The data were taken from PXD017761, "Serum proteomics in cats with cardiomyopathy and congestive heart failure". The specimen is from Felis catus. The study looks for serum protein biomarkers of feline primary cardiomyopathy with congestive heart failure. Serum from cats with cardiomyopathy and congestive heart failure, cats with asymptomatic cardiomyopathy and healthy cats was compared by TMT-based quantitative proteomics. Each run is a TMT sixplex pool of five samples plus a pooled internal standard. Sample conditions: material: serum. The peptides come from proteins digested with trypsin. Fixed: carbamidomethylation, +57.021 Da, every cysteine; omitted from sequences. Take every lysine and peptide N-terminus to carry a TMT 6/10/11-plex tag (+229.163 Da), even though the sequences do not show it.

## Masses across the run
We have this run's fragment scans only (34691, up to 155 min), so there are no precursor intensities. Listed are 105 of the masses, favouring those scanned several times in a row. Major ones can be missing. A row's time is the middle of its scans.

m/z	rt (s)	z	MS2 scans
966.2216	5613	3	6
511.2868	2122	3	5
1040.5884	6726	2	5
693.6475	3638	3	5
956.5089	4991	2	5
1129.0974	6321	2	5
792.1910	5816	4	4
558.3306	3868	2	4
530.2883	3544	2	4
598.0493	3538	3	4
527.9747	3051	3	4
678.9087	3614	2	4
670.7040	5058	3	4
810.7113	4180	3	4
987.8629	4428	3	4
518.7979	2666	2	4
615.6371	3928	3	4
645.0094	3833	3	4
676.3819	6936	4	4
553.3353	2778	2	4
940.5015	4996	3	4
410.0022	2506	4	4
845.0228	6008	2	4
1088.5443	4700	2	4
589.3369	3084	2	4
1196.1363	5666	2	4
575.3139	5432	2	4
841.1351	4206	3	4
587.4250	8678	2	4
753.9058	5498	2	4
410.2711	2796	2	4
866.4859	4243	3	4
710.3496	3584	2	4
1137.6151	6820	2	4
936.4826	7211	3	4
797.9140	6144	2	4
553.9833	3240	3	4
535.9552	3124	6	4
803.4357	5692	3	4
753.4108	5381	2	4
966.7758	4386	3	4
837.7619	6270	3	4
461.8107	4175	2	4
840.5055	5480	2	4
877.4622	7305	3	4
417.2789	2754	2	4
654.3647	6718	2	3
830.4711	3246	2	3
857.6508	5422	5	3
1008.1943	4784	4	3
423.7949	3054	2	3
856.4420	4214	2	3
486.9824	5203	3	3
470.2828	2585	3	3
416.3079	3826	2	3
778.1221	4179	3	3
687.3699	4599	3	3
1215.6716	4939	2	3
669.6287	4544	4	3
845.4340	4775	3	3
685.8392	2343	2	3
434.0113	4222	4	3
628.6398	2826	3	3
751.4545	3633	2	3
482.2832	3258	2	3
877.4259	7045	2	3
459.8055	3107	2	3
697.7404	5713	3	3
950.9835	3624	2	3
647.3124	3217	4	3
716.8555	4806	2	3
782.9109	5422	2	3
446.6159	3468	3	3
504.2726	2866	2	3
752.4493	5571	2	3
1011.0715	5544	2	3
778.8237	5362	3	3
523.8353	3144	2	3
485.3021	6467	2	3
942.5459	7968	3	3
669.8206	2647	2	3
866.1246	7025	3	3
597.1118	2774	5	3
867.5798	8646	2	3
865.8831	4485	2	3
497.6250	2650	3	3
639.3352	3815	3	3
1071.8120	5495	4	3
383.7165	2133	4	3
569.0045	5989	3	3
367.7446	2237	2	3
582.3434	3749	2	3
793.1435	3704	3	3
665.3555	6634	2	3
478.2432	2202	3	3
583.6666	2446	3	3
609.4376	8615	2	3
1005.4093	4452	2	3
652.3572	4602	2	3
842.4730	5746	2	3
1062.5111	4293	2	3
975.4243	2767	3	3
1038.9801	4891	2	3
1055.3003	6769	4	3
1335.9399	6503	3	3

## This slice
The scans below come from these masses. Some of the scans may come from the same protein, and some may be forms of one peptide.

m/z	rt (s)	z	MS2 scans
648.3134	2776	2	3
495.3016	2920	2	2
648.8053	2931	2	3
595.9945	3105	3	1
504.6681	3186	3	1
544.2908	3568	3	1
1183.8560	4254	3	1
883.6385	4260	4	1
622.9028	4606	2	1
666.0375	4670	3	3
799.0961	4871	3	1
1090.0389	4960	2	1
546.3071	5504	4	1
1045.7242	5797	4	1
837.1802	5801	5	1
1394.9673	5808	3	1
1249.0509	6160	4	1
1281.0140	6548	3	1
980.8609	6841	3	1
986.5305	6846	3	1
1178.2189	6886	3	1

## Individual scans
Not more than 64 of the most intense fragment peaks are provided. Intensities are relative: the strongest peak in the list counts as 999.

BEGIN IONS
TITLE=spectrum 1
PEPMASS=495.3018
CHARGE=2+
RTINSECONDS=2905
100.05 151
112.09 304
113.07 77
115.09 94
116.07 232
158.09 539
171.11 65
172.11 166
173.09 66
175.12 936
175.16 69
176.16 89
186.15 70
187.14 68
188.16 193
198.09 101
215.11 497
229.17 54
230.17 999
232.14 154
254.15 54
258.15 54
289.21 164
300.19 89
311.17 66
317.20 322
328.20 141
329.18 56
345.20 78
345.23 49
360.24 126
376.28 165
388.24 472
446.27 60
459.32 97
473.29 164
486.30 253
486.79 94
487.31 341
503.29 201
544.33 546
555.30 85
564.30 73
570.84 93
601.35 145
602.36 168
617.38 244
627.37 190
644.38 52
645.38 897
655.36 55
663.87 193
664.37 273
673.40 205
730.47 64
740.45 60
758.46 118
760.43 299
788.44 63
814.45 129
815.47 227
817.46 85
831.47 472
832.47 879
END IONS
ID: SAVGTIGR (99%)
Peaks accounted for: 112.09 Imm-R-NH3, 158.09 y1-NH3, 171.11 internal-AV, 175.12 y1, 215.11 y2-NH3, 230.17 tag ion, 232.14 y2, 258.15 internal-VGT, 289.21 a1, 317.20 b1, 328.20 y3-NH3, 329.18 internal-AVGT, 360.24 a2, 388.24 b2, 446.27 y4, 459.32 a3, 486.30 precursor-H2O 2+, 487.31 b3, 503.29 y5, 544.33 b4, 602.36 y6, 617.38 a5, 627.37 b5-H2O, 645.38 b5, 673.40 y7, 730.47 a6, 740.45 b6-H2O, 758.46 b6

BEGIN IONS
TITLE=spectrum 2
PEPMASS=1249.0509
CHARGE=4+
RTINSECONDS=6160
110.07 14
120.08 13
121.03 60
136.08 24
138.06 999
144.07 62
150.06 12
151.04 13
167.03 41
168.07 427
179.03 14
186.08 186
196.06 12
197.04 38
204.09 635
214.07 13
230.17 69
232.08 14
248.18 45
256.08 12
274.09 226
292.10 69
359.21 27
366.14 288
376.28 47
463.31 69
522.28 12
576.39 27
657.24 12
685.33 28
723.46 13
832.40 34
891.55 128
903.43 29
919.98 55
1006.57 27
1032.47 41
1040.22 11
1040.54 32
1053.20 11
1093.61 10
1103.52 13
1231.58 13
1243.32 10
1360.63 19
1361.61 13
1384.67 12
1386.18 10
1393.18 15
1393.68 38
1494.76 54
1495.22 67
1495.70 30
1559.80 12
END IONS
ID: EYYFAEAQEANFSDPAFISK carrying about 2206 Da of N-glycan of unsettled composition, taking the precursor as the M+2 isotope peak (90%)
Peaks accounted for: 120.08 Imm-F, 136.08 Imm-Y, 138.06 HexNAc fragment oxonium, 144.07 HexNAc fragment oxonium, 168.07 HexNAc-2H2O oxonium, 186.08 HexNAc-H2O oxonium, 204.09 HexNAc oxonium, 230.17 tag ion, 274.09 NeuAc-H2O oxonium, 292.10 NeuAc oxonium, 359.21 b1, 366.14 HexHexNAc oxonium, 376.28 y1, 463.31 y2, 522.28 b2, 576.39 y3, 657.24 HexHexNAcNeuAc oxonium, 685.33 b3, 723.46 y4, 832.40 b4, 891.55 y6, 903.43 b5, 1006.57 y7, 1032.47 b6, 1093.61 y8, 1103.52 b7, 1231.58 b8, 1360.63 b9, 1393.18 Y0 2+, 1393.68 Y0 2+ iso1, 1494.76 Y1 2+

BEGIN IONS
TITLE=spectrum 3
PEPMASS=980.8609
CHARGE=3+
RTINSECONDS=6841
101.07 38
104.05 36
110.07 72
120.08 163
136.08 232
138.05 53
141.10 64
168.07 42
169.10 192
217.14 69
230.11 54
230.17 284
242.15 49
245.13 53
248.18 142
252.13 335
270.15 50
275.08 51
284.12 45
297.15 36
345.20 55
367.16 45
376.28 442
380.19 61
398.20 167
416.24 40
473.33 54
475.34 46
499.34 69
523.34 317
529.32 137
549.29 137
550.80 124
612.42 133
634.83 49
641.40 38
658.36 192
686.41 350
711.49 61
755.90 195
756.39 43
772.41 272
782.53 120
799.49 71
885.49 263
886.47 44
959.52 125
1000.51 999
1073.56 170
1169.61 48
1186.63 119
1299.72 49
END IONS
ID: DALENIDPATQIMILNCIYFK (99%)
Peaks accounted for: 101.07 Imm-Q, 104.05 Imm-M, 120.08 Imm-F, 136.08 Imm-Y, 141.10 internal-PA-CO, 169.10 internal-PA, 217.14 internal-IM-CO, 230.11 internal-TQ, 230.17 tag ion, 242.15 internal-QI, 245.13 internal-IM, 252.13 internal-PAT-H2O, 270.15 internal-PAT, 275.08 internal-NC, 284.12 internal-DPA, 345.20 b1, 376.28 y1, 398.20 internal-PATQ, 416.24 b2, 523.34 y2, 529.32 b3, 658.36 b4, 686.41 y3, 772.41 b5, 799.49 y4, 885.49 b6, 959.52 y5, 1000.51 b7, 1073.56 y6, 1169.61 y7-NH3, 1186.63 y7, 1299.72 y8

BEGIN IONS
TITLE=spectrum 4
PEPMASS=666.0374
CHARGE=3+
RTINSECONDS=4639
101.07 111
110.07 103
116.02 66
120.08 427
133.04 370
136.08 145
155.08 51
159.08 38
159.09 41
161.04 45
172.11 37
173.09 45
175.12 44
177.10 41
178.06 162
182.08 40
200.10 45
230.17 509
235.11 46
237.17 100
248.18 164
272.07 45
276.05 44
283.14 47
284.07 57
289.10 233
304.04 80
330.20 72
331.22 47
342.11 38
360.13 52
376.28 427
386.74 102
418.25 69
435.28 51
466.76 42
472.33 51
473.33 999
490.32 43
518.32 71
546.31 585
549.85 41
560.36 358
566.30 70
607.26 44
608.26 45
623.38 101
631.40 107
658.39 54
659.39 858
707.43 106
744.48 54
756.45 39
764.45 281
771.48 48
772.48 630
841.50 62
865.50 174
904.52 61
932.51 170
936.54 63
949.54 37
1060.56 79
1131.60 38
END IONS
ID: TSQLLCQATGFSPK (99%)
Peaks accounted for: 101.07 Imm-Q, 120.08 Imm-F, 133.04 Imm-C(cam), 155.08 internal-AT-H2O, 159.08 internal-TG, 172.11 internal-QA-CO, 173.09 internal-AT, 200.10 internal-QA, 230.17 tag ion, 235.11 internal-FS, 237.17 y2 2+, 289.10 internal-CQ, 331.22 b1, 360.13 internal-CQA, 376.28 y1, 418.25 b2, 473.33 y2, 518.32 a3, 546.31 b3, 560.36 y3, 631.40 a4, 659.39 b4, 707.43 y4, 744.48 a5, 764.45 y5, 772.48 b5, 865.50 y6, 932.51 b6, 936.54 y7, 1060.56 b7, 1131.60 b8

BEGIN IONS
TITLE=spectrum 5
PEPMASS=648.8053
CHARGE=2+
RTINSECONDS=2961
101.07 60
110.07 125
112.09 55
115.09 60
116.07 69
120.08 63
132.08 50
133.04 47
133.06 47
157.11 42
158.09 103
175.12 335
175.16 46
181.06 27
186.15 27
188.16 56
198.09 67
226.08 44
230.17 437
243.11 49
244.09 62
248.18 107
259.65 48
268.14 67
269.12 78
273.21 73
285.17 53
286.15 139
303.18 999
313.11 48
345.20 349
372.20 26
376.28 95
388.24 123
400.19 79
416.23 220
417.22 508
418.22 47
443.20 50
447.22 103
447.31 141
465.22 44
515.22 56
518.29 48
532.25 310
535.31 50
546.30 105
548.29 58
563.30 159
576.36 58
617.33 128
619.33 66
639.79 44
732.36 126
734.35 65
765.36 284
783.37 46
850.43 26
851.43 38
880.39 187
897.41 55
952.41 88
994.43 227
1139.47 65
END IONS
ID: DAFSDN(deam)NQR (98%)
Peaks accounted for: 101.07 Imm-Q, 112.09 Imm-R-NH3, 120.08 Imm-F, 157.11 y1-H2O, 158.09 y1-NH3, 175.12 y1, 230.17 tag ion, 243.11 internal-NQ, 285.17 y2-H2O, 286.15 y2-NH3, 303.18 y2, 345.20 b1, 388.24 a2, 400.19 y3-NH3, 416.23 b2, 417.22 y3, 515.22 y4-NH3, 532.25 y4, 535.31 a3, 563.30 b3, 639.79 precursor-H2O 2+, 765.36 b5, 880.39 b6, 952.41 y8, 994.43 b7

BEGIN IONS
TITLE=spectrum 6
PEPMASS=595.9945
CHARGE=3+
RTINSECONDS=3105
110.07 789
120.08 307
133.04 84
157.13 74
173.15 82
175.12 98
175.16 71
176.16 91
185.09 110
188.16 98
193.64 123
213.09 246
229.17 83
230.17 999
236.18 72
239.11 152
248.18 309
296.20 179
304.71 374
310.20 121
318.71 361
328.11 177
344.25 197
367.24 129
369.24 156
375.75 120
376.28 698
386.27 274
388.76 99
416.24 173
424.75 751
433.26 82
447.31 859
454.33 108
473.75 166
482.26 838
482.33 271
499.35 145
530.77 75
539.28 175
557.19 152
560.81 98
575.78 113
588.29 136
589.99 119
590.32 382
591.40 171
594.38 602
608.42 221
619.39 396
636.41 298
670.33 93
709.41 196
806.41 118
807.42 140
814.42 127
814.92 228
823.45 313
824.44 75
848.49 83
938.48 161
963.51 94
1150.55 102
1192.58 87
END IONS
ID: RLHPDDNDFAK (99%)
Peaks accounted for: 110.07 Imm-H, 120.08 Imm-F, 185.09 internal-PD-CO, 193.64 b1 2+, 213.09 internal-PD, 230.17 tag ion, 310.20 b3-NH3 2+, 318.71 b3 2+, 328.11 internal-PDD, 367.24 b4 2+, 376.28 y1, 386.27 b1, 416.24 b5-NH3 2+, 424.75 b5 2+, 447.31 y2, 473.75 b6-NH3 2+, 482.26 b6 2+, 482.33 b2-NH3, 499.35 b2, 530.77 b7-NH3 2+, 539.28 b7 2+, 557.19 internal-PDDND, 575.78 y8 2+, 588.29 b8-NH3 2+, 589.99 precursor-H2O 3+, 590.32 precursor-NH3 3+, 594.38 y3, 608.42 a3, 619.39 b3-NH3, 636.41 b3, 670.33 b9 2+, 709.41 y4, 806.41 y5-NH3, 823.45 y5, 848.49 b5, 938.48 y6, 963.51 b6, 1150.55 y8, 1192.58 b8

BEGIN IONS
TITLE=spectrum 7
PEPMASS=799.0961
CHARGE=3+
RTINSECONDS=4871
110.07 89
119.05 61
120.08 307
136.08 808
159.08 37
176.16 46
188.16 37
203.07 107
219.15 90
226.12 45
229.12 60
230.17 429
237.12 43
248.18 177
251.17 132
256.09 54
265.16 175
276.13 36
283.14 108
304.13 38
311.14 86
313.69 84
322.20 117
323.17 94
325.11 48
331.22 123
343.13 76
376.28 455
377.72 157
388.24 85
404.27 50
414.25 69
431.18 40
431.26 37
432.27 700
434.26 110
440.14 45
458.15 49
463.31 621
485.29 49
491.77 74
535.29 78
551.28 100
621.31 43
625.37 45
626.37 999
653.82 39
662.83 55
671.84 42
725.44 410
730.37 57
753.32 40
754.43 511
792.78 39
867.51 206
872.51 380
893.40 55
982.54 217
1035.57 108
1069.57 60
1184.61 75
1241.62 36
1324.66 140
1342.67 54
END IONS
ID: TTDATCTSLSKFCSK picked at isotope +1 (30%) / anything else (70%)
Peaks accounted for: 120.08 Imm-F, 230.17 tag ion, 331.22 b1, 376.28 y1, 404.27 a2, 414.25 b2-H2O, 432.27 b2, 463.31 y2

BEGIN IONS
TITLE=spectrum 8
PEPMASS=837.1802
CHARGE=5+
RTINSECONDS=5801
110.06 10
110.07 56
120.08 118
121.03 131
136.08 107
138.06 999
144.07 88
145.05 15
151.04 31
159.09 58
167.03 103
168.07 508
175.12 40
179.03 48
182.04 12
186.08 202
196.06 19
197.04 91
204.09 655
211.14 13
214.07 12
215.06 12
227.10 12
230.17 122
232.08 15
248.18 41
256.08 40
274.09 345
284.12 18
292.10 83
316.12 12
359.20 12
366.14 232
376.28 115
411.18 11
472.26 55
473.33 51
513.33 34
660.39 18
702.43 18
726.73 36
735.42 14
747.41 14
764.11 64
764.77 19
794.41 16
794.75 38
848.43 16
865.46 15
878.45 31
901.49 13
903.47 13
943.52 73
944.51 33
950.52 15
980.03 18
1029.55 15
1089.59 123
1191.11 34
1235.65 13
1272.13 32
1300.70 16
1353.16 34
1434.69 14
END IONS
ID: N(HexNAc4Hex5NeuAc2)LSMPLFPADFHK picked at isotope +2 (90%)
Peaks accounted for: 110.07 Imm-H, 120.08 Imm-F, 138.06 HexNAc fragment oxonium, 144.07 HexNAc fragment oxonium, 168.07 HexNAc-2H2O oxonium, 186.08 HexNAc-H2O oxonium, 204.09 HexNAc oxonium, 211.14 internal-PL, 230.17 tag ion, 274.09 NeuAc-H2O oxonium, 284.12 internal-PAD, 292.10 NeuAc oxonium, 366.14 HexHexNAc oxonium, 376.28 y1, 472.26 y6 2+, 513.33 y2, 660.39 y3, 726.73 Y1 3+, 794.41 Y2 3+, 794.75 Y2 3+ iso1, 848.43 Y3 3+, 943.52 y6, 1089.59 Y1 2+, 1191.11 Y2 2+, 1272.13 Y3 2+, 1300.70 y9, 1353.16 Y4 2+

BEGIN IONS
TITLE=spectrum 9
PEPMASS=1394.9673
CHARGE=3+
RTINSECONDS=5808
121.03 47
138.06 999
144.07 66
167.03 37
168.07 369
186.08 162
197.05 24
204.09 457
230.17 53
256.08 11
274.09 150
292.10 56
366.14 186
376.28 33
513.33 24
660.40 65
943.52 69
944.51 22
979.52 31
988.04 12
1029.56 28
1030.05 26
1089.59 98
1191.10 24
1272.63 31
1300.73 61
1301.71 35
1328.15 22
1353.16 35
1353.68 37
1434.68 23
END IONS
ID: NLSMPLFPADFHK carrying about 2206 Da of N-glycan of unsettled composition, taking the precursor as the M+2 isotope peak (90%)
Peaks accounted for: 138.06 HexNAc fragment oxonium, 144.07 HexNAc fragment oxonium, 168.07 HexNAc-2H2O oxonium, 186.08 HexNAc-H2O oxonium, 204.09 HexNAc oxonium, 230.17 tag ion, 274.09 NeuAc-H2O oxonium, 292.10 NeuAc oxonium, 366.14 HexHexNAc oxonium, 376.28 y1, 513.33 y2, 660.40 y3, 943.52 y6, 988.04 Y0 2+, 1089.59 Y1 2+, 1300.73 y9

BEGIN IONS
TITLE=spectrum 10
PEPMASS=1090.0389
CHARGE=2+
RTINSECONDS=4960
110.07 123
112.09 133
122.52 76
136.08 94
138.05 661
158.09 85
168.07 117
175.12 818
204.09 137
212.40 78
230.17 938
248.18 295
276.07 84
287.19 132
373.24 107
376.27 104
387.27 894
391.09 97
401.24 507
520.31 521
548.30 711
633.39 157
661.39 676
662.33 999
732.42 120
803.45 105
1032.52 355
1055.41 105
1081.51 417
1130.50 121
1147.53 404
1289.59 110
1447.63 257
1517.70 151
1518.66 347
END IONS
ID: GNFLAANDQELDCDVLR (99%)
Peaks accounted for: 112.09 Imm-R-NH3, 158.09 y1-NH3, 175.12 y1, 230.17 tag ion, 276.07 internal-DC, 287.19 b1, 373.24 a2, 387.27 y3, 391.09 internal-DCD, 401.24 b2, 520.31 a3, 548.30 b3, 633.39 a4, 661.39 b4, 662.33 y5, 732.42 b5, 803.45 b6, 1032.52 b8, 1081.51 precursor-NH3 2+, 1130.50 y9-NH3, 1147.53 y9, 1447.63 y12, 1518.66 y13

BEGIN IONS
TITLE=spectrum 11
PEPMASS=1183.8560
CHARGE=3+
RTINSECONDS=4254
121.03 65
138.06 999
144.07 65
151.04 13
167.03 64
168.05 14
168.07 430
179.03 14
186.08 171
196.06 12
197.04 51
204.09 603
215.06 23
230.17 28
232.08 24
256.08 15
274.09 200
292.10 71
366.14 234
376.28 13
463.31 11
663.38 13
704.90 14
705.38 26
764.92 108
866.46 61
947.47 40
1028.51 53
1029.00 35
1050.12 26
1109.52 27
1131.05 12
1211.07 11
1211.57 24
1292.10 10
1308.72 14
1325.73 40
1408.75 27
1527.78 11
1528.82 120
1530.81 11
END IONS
ID: DFVNASSK plus an N-glycan near 2223 Da; its composition is open, taking the precursor as the M+1 isotope peak (90%)
Peaks accounted for: 138.06 HexNAc fragment oxonium, 144.07 HexNAc fragment oxonium, 168.07 HexNAc-2H2O oxonium, 186.08 HexNAc-H2O oxonium, 204.09 HexNAc oxonium, 230.17 tag ion, 366.14 HexHexNAc oxonium, 376.28 y1, 463.31 y2, 663.38 Y0 2+, 705.38 b4, 764.92 Y1 2+, 866.46 Y2 2+, 947.47 Y3 2+, 1028.51 Y4 2+, 1109.52 Y5 2+, 1325.73 Y0, 1528.82 Y1

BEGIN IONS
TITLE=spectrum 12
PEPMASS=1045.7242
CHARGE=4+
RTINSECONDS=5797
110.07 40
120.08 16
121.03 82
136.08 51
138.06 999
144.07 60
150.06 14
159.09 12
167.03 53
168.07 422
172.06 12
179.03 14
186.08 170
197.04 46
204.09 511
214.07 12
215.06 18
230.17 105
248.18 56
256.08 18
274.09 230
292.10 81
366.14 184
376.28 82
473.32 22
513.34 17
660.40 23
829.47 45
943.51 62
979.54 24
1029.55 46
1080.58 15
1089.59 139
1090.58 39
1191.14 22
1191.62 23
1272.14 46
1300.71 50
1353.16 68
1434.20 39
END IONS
ID: N(HexNAc4Hex5NeuAc2)LSMPLFPADFHK (90%)
Peaks accounted for: 110.07 Imm-H, 120.08 Imm-F, 138.06 HexNAc fragment oxonium, 144.07 HexNAc fragment oxonium, 168.07 HexNAc-2H2O oxonium, 186.08 HexNAc-H2O oxonium, 204.09 HexNAc oxonium, 230.17 tag ion, 274.09 NeuAc-H2O oxonium, 292.10 NeuAc oxonium, 366.14 HexHexNAc oxonium, 376.28 y1, 513.34 y2, 660.40 y3, 943.51 y6, 1089.59 Y1 2+, 1090.58 y7, 1191.14 Y2 2+, 1272.14 Y3 2+, 1300.71 y9, 1353.16 Y4 2+, 1434.20 Y5 2+

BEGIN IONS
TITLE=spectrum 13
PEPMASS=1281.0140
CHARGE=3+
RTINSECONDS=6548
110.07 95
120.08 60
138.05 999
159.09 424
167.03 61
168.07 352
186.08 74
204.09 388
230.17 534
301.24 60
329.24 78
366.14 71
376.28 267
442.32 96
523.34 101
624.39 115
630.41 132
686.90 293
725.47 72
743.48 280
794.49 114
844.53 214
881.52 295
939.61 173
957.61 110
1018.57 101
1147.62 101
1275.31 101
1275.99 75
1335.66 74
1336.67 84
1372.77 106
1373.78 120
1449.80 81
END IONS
ID: VLSTLTITENAWLSQSVFTCNVEHSGLTFK (90%)
Peaks accounted for: 110.07 Imm-H, 120.08 Imm-F, 159.09 Imm-W, 230.17 tag ion, 301.24 a1, 329.24 b1, 376.28 y1, 442.32 b2, 523.34 y2, 624.39 y3, 630.41 b4, 725.47 b5-H2O, 743.48 b5, 794.49 y5, 844.53 b6, 881.52 y6, 939.61 b7-H2O, 957.61 b7, 1018.57 y7, 1147.62 y8, 1372.77 b11

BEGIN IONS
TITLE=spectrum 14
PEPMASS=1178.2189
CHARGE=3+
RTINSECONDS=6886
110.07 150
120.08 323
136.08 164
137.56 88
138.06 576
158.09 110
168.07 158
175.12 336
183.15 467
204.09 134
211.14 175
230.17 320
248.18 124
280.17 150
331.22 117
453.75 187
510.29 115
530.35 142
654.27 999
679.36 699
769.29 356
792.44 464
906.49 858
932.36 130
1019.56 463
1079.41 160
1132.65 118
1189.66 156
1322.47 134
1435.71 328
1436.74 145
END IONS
ID: TAGYGINILGM(ox)DPLSTPFDNEFYN(deam)GFCDR picked at isotope +2 (90%)
Peaks accounted for: 120.08 Imm-F, 136.08 Imm-Y, 158.09 y1-NH3, 175.12 y1, 183.15 internal-PL-CO, 211.14 internal-PL, 230.17 tag ion, 331.22 b1, 654.27 y5, 679.36 b5, 769.29 y6, 792.44 b6, 906.49 b7, 932.36 y7, 1019.56 b8, 1079.41 y8, 1132.65 b9, 1189.66 b10

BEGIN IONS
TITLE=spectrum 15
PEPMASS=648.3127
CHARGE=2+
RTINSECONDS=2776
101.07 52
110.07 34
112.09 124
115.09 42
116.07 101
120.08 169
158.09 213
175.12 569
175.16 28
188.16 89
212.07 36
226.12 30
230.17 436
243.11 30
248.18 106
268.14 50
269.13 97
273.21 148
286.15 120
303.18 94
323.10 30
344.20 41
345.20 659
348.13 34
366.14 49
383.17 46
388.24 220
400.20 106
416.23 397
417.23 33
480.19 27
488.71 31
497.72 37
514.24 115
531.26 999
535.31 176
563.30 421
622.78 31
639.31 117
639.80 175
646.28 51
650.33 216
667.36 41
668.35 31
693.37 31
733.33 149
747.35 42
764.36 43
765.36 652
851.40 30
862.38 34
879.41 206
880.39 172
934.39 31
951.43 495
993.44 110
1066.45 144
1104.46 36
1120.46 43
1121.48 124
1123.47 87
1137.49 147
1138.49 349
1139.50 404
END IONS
Compared with scan 5, the neutral mass is about 0.99 Da lighter. Recurring here: that scan's b1, b2, b3, b5, y1, y2 and y3. Moved by the same mass: that scan's b6 to 879.41, b7 to 993.44, y4 to 531.26, y8 to 951.43.
ID: DAFSDNNQR (99%)
Peaks accounted for: 101.07 Imm-Q, 112.09 Imm-R-NH3, 120.08 Imm-F, 158.09 y1-NH3, 175.12 y1, 230.17 tag ion, 243.11 internal-NQ, 286.15 y2-NH3, 303.18 y2, 345.20 b1, 388.24 a2, 400.20 y3-NH3, 416.23 b2, 417.23 y3, 514.24 y4-NH3, 531.26 y4, 535.31 a3, 563.30 b3, 639.31 precursor-H2O 2+, 639.80 precursor-NH3 2+, 646.28 y5, 650.33 b4, 733.33 y6, 747.35 b5-H2O, 765.36 b5, 862.38 b6-NH3, 879.41 b6, 880.39 y7, 934.39 y8-NH3, 951.43 y8, 993.44 b7

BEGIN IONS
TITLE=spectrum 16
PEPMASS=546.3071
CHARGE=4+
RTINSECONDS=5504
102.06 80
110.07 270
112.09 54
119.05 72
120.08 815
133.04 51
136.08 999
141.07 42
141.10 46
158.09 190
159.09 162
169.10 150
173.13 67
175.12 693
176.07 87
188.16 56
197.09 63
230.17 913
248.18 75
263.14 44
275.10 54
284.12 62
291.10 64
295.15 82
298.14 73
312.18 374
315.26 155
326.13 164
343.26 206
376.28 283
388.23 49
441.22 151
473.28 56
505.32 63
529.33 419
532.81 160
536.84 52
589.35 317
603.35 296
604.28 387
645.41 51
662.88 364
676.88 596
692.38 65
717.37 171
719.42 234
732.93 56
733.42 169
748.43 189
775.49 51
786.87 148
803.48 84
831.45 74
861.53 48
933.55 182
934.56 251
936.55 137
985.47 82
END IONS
ID: FTVDRPFLFLIYEHR (99%)
Peaks accounted for: 102.06 Imm-E, 110.07 Imm-H, 112.09 Imm-R-NH3, 120.08 Imm-F, 136.08 Imm-Y, 158.09 y1-NH3, 175.12 y1, 230.17 tag ion, 295.15 y2-NH3, 312.18 y2, 441.22 y3, 473.28 b6 2+, 603.35 b8 2+, 604.28 y4, 676.88 b9 2+, 692.38 b4, 717.37 y5, 733.42 b10 2+, 831.45 b5-NH3

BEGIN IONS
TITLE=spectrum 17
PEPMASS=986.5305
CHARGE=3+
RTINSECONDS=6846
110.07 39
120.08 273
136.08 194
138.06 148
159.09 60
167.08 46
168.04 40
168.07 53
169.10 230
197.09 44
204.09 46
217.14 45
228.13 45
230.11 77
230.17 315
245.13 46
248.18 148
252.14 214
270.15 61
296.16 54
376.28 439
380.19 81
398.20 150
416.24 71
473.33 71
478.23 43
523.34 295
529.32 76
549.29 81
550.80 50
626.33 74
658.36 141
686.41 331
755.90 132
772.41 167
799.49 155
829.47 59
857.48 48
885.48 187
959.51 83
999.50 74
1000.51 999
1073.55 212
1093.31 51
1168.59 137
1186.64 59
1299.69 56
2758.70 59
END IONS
ID: DALENIDPATQIM(ox)ILNCIYFK picked at isotope +1 (99%)
Peaks accounted for: 120.08 Imm-F, 136.08 Imm-Y, 169.10 internal-PA, 228.13 internal-NI, 230.11 internal-TQ, 230.17 tag ion, 252.14 internal-PAT-H2O, 270.15 internal-PAT, 376.28 y1, 398.20 internal-PATQ, 416.24 b2, 523.34 y2, 529.32 b3, 658.36 b4, 686.41 y3, 772.41 b5, 799.49 y4, 857.48 a6, 885.48 b6, 959.51 y5, 1000.51 b7, 1073.55 y6, 1168.59 b9, 1186.64 y7

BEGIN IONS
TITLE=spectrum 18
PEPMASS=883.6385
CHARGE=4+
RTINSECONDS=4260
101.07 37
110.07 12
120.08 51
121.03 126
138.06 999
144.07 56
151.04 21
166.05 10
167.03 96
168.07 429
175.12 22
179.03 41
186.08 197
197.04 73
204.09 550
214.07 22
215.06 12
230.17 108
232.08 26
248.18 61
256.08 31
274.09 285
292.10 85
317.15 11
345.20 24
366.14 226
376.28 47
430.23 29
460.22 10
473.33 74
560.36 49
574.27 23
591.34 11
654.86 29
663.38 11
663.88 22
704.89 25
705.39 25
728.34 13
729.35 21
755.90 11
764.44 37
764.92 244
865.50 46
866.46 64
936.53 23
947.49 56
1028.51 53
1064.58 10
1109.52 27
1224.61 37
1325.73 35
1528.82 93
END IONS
ID: DFVN(HexNAc4Hex5NeuAc2)ASSK picked at isotope +1 (90%)
Peaks accounted for: 120.08 Imm-F, 138.06 HexNAc fragment oxonium, 144.07 HexNAc fragment oxonium, 168.07 HexNAc-2H2O oxonium, 186.08 HexNAc-H2O oxonium, 204.09 HexNAc oxonium, 230.17 tag ion, 274.09 NeuAc-H2O oxonium, 292.10 NeuAc oxonium, 345.20 b1, 366.14 HexHexNAc oxonium, 376.28 y1, 591.34 b3, 663.38 Y0 2+, 663.88 Y0 2+ iso1, 705.39 b4, 764.92 Y1 2+, 866.46 Y2 2+, 947.49 Y3 2+, 1028.51 Y4 2+, 1109.52 Y5 2+, 1325.73 Y0, 1528.82 Y1

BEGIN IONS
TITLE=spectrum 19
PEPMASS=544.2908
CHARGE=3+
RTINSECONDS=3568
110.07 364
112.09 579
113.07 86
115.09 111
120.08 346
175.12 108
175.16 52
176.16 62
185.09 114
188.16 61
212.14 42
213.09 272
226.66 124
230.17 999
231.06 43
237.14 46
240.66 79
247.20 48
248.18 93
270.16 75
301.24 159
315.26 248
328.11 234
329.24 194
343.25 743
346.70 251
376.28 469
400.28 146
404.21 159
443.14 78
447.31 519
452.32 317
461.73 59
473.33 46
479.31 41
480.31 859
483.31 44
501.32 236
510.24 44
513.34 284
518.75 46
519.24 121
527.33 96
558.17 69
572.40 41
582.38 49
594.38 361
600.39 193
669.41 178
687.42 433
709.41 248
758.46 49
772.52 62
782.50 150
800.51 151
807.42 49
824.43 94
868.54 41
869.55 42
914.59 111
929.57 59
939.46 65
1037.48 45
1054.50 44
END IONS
Relative to scan 6, this peptide measures about 155.11 Da lighter. Recurring here: that scan's y1, y2, y3 and y4. Moved by the same mass, divided by the ion's charge: scan 6's b7 2+ to 461.73 (b6 2+ here), b8 to 1037.48 (b7 here).
ID: LHPDDN(deam)DFAK (99%)
Peaks accounted for: 110.07 Imm-H, 120.08 Imm-F, 185.09 internal-PD-CO, 213.09 internal-PD, 230.17 tag ion, 231.06 internal-DD, 240.66 b2 2+, 315.26 a1, 328.11 internal-PDD, 343.25 b1, 346.70 b4 2+, 376.28 y1, 404.21 b5 2+, 443.14 internal-PDDN(deam), 447.31 y2, 452.32 a2, 461.73 b6 2+, 480.31 b2, 510.24 b7-H2O 2+, 518.75 y7-H2O 2+, 519.24 b7 2+, 558.17 internal-PDDN(deam)D, 594.38 y3, 709.41 y4, 807.42 b5, 824.43 y5, 939.46 y6, 1037.48 b7, 1054.50 y7

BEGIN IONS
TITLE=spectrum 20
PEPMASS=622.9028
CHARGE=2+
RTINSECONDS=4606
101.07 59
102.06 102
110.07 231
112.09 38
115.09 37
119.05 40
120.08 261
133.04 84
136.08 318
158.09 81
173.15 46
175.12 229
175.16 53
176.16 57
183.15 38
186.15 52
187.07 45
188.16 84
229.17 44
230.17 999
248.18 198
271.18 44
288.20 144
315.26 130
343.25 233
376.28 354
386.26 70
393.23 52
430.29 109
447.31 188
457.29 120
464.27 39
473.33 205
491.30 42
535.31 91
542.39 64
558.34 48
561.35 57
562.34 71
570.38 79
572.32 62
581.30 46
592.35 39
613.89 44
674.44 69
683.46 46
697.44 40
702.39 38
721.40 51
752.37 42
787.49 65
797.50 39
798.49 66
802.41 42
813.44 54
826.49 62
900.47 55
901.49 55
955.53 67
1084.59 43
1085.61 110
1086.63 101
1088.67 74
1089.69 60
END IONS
ID: LNILN(deam)AK (98%)
Peaks accounted for: 230.17 tag ion, 315.26 a1, 343.25 b1, 376.28 y1, 430.29 y2-NH3, 447.31 y2, 457.29 b2, 542.39 a3, 562.34 y3, 570.38 b3, 613.89 precursor-H2O 2+, 683.46 b4, 798.49 b5

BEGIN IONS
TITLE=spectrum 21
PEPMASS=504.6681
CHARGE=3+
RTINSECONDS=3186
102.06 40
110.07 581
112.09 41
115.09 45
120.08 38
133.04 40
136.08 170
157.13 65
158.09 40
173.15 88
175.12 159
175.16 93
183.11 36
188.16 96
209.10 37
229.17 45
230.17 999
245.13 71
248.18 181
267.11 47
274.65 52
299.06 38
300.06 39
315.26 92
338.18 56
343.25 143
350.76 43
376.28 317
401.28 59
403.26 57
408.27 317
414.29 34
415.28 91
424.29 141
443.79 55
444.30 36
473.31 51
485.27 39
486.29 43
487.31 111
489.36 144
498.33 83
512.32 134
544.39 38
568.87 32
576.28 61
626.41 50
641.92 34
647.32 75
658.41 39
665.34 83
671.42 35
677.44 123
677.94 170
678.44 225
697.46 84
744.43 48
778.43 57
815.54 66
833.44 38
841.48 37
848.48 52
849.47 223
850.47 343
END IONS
ID: IKDAHLK (99%)
Peaks accounted for: 110.07 Imm-H, 230.17 tag ion, 315.26 a1, 343.25 b1, 350.76 b2 2+, 376.28 y1, 408.27 b3 2+, 443.79 b4 2+, 489.36 y2, 512.32 b5 2+, 626.41 y3, 697.46 y4, 815.54 b3

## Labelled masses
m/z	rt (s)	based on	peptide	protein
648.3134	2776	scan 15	DAFSDNNQR	Ig-like domain-containing protein (A0ABI7Y275)
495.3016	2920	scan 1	SAVGTIGR	Lipocalin/cytosolic fatty-acid binding domain-containing protein (A0ABI7VUI2)
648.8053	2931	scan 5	DAFSDN(deam)NQR	Ig-like domain-containing protein (A0ABI7Y275)
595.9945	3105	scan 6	RLHPDDNDFAK	Lipocalin/cytosolic fatty-acid binding domain-containing protein (A0ABI7VUI2)
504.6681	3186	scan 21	IKDAHLK	Complement component C9 (A0ABI8A5A3)
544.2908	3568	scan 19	LHPDDN(deam)DFAK	Lipocalin/cytosolic fatty-acid binding domain-containing protein (A0ABI7VUI2)
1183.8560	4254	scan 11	DFVNASSK carrying about 2223 Da of N-glycan of unsettled composition, taking the precursor as the M+1 isotope peak	SERPIND1
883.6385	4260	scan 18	DFVN(HexNAc4Hex5NeuAc2)ASSK picked at isotope +1	SERPIND1
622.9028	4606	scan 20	LNILN(deam)AK	SERPIND1
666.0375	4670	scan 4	TSQLLCQATGFSPK	Ig-like domain-containing protein (A0ABI7Y275)
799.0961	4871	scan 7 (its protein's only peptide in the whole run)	TTDATCTSLSKFCSK picked at isotope +1 (only a guess)	FBXL20, if the peptide is right (rests on one peptide)
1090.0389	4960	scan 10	GNFLAANDQELDCDVLR	SERPIND1
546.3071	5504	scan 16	FTVDRPFLFLIYEHR	SERPIND1
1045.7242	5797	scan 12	N(HexNAc4Hex5NeuAc2)LSMPLFPADFHK	SERPIND1
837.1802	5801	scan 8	N(HexNAc4Hex5NeuAc2)LSMPLFPADFHK picked at isotope +2	SERPIND1
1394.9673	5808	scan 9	NLSMPLFPADFHK, glycosylated (about 2206 Da of glycan, composition uncertain), taking the precursor as the M+2 isotope peak	SERPIND1
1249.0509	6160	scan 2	EYYFAEAQEANFSDPAFISK, glycosylated (about 2206 Da of glycan, composition uncertain), taking the precursor as the M+2 isotope peak	SERPIND1
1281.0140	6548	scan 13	VLSTLTITENAWLSQSVFTCNVEHSGLTFK	Ig-like domain-containing protein (A0ABI7Y275)
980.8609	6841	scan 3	DALENIDPATQIMILNCIYFK	SERPIND1
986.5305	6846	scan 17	DALENIDPATQIM(ox)ILNCIYFK picked at isotope +1	SERPIND1
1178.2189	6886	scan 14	TAGYGINILGM(ox)DPLSTPFDNEFYN(deam)GFCDR picked at isotope +2	Complement component C9 (A0ABI8A5A3)

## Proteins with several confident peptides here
- Scans 1, 6 and 19: 3 peptides of Lipocalin/cytosolic fatty-acid binding domain-containing protein (LOC109496317, A0ABI7VUI2). These scans cover residues 102-109 and 156-166 of its 200 residues.
- Scans 2, 3, 8, 9, 10, 11, 12, 16, 17, 18 and 20: 7 peptides of Serpin domain-containing protein (SERPIND1, A0ABI8AET7). These scans cover residues 48-60, 123-129, 182-189, 239-258, 273-293, 327-343 and 466-480 of its 496 residues.
- Scans 4, 5, 13 and 15: 3 peptides of Ig-like domain-containing protein (A0ABI7Y275). These scans cover residues 98-120 and 156-185 of its 256 residues.
- Scans 14 and 21: 2 peptides of Complement component C9 (C9, A0ABI8A5A3). These scans cover residues 155-183 and 489-495 of its 562 residues.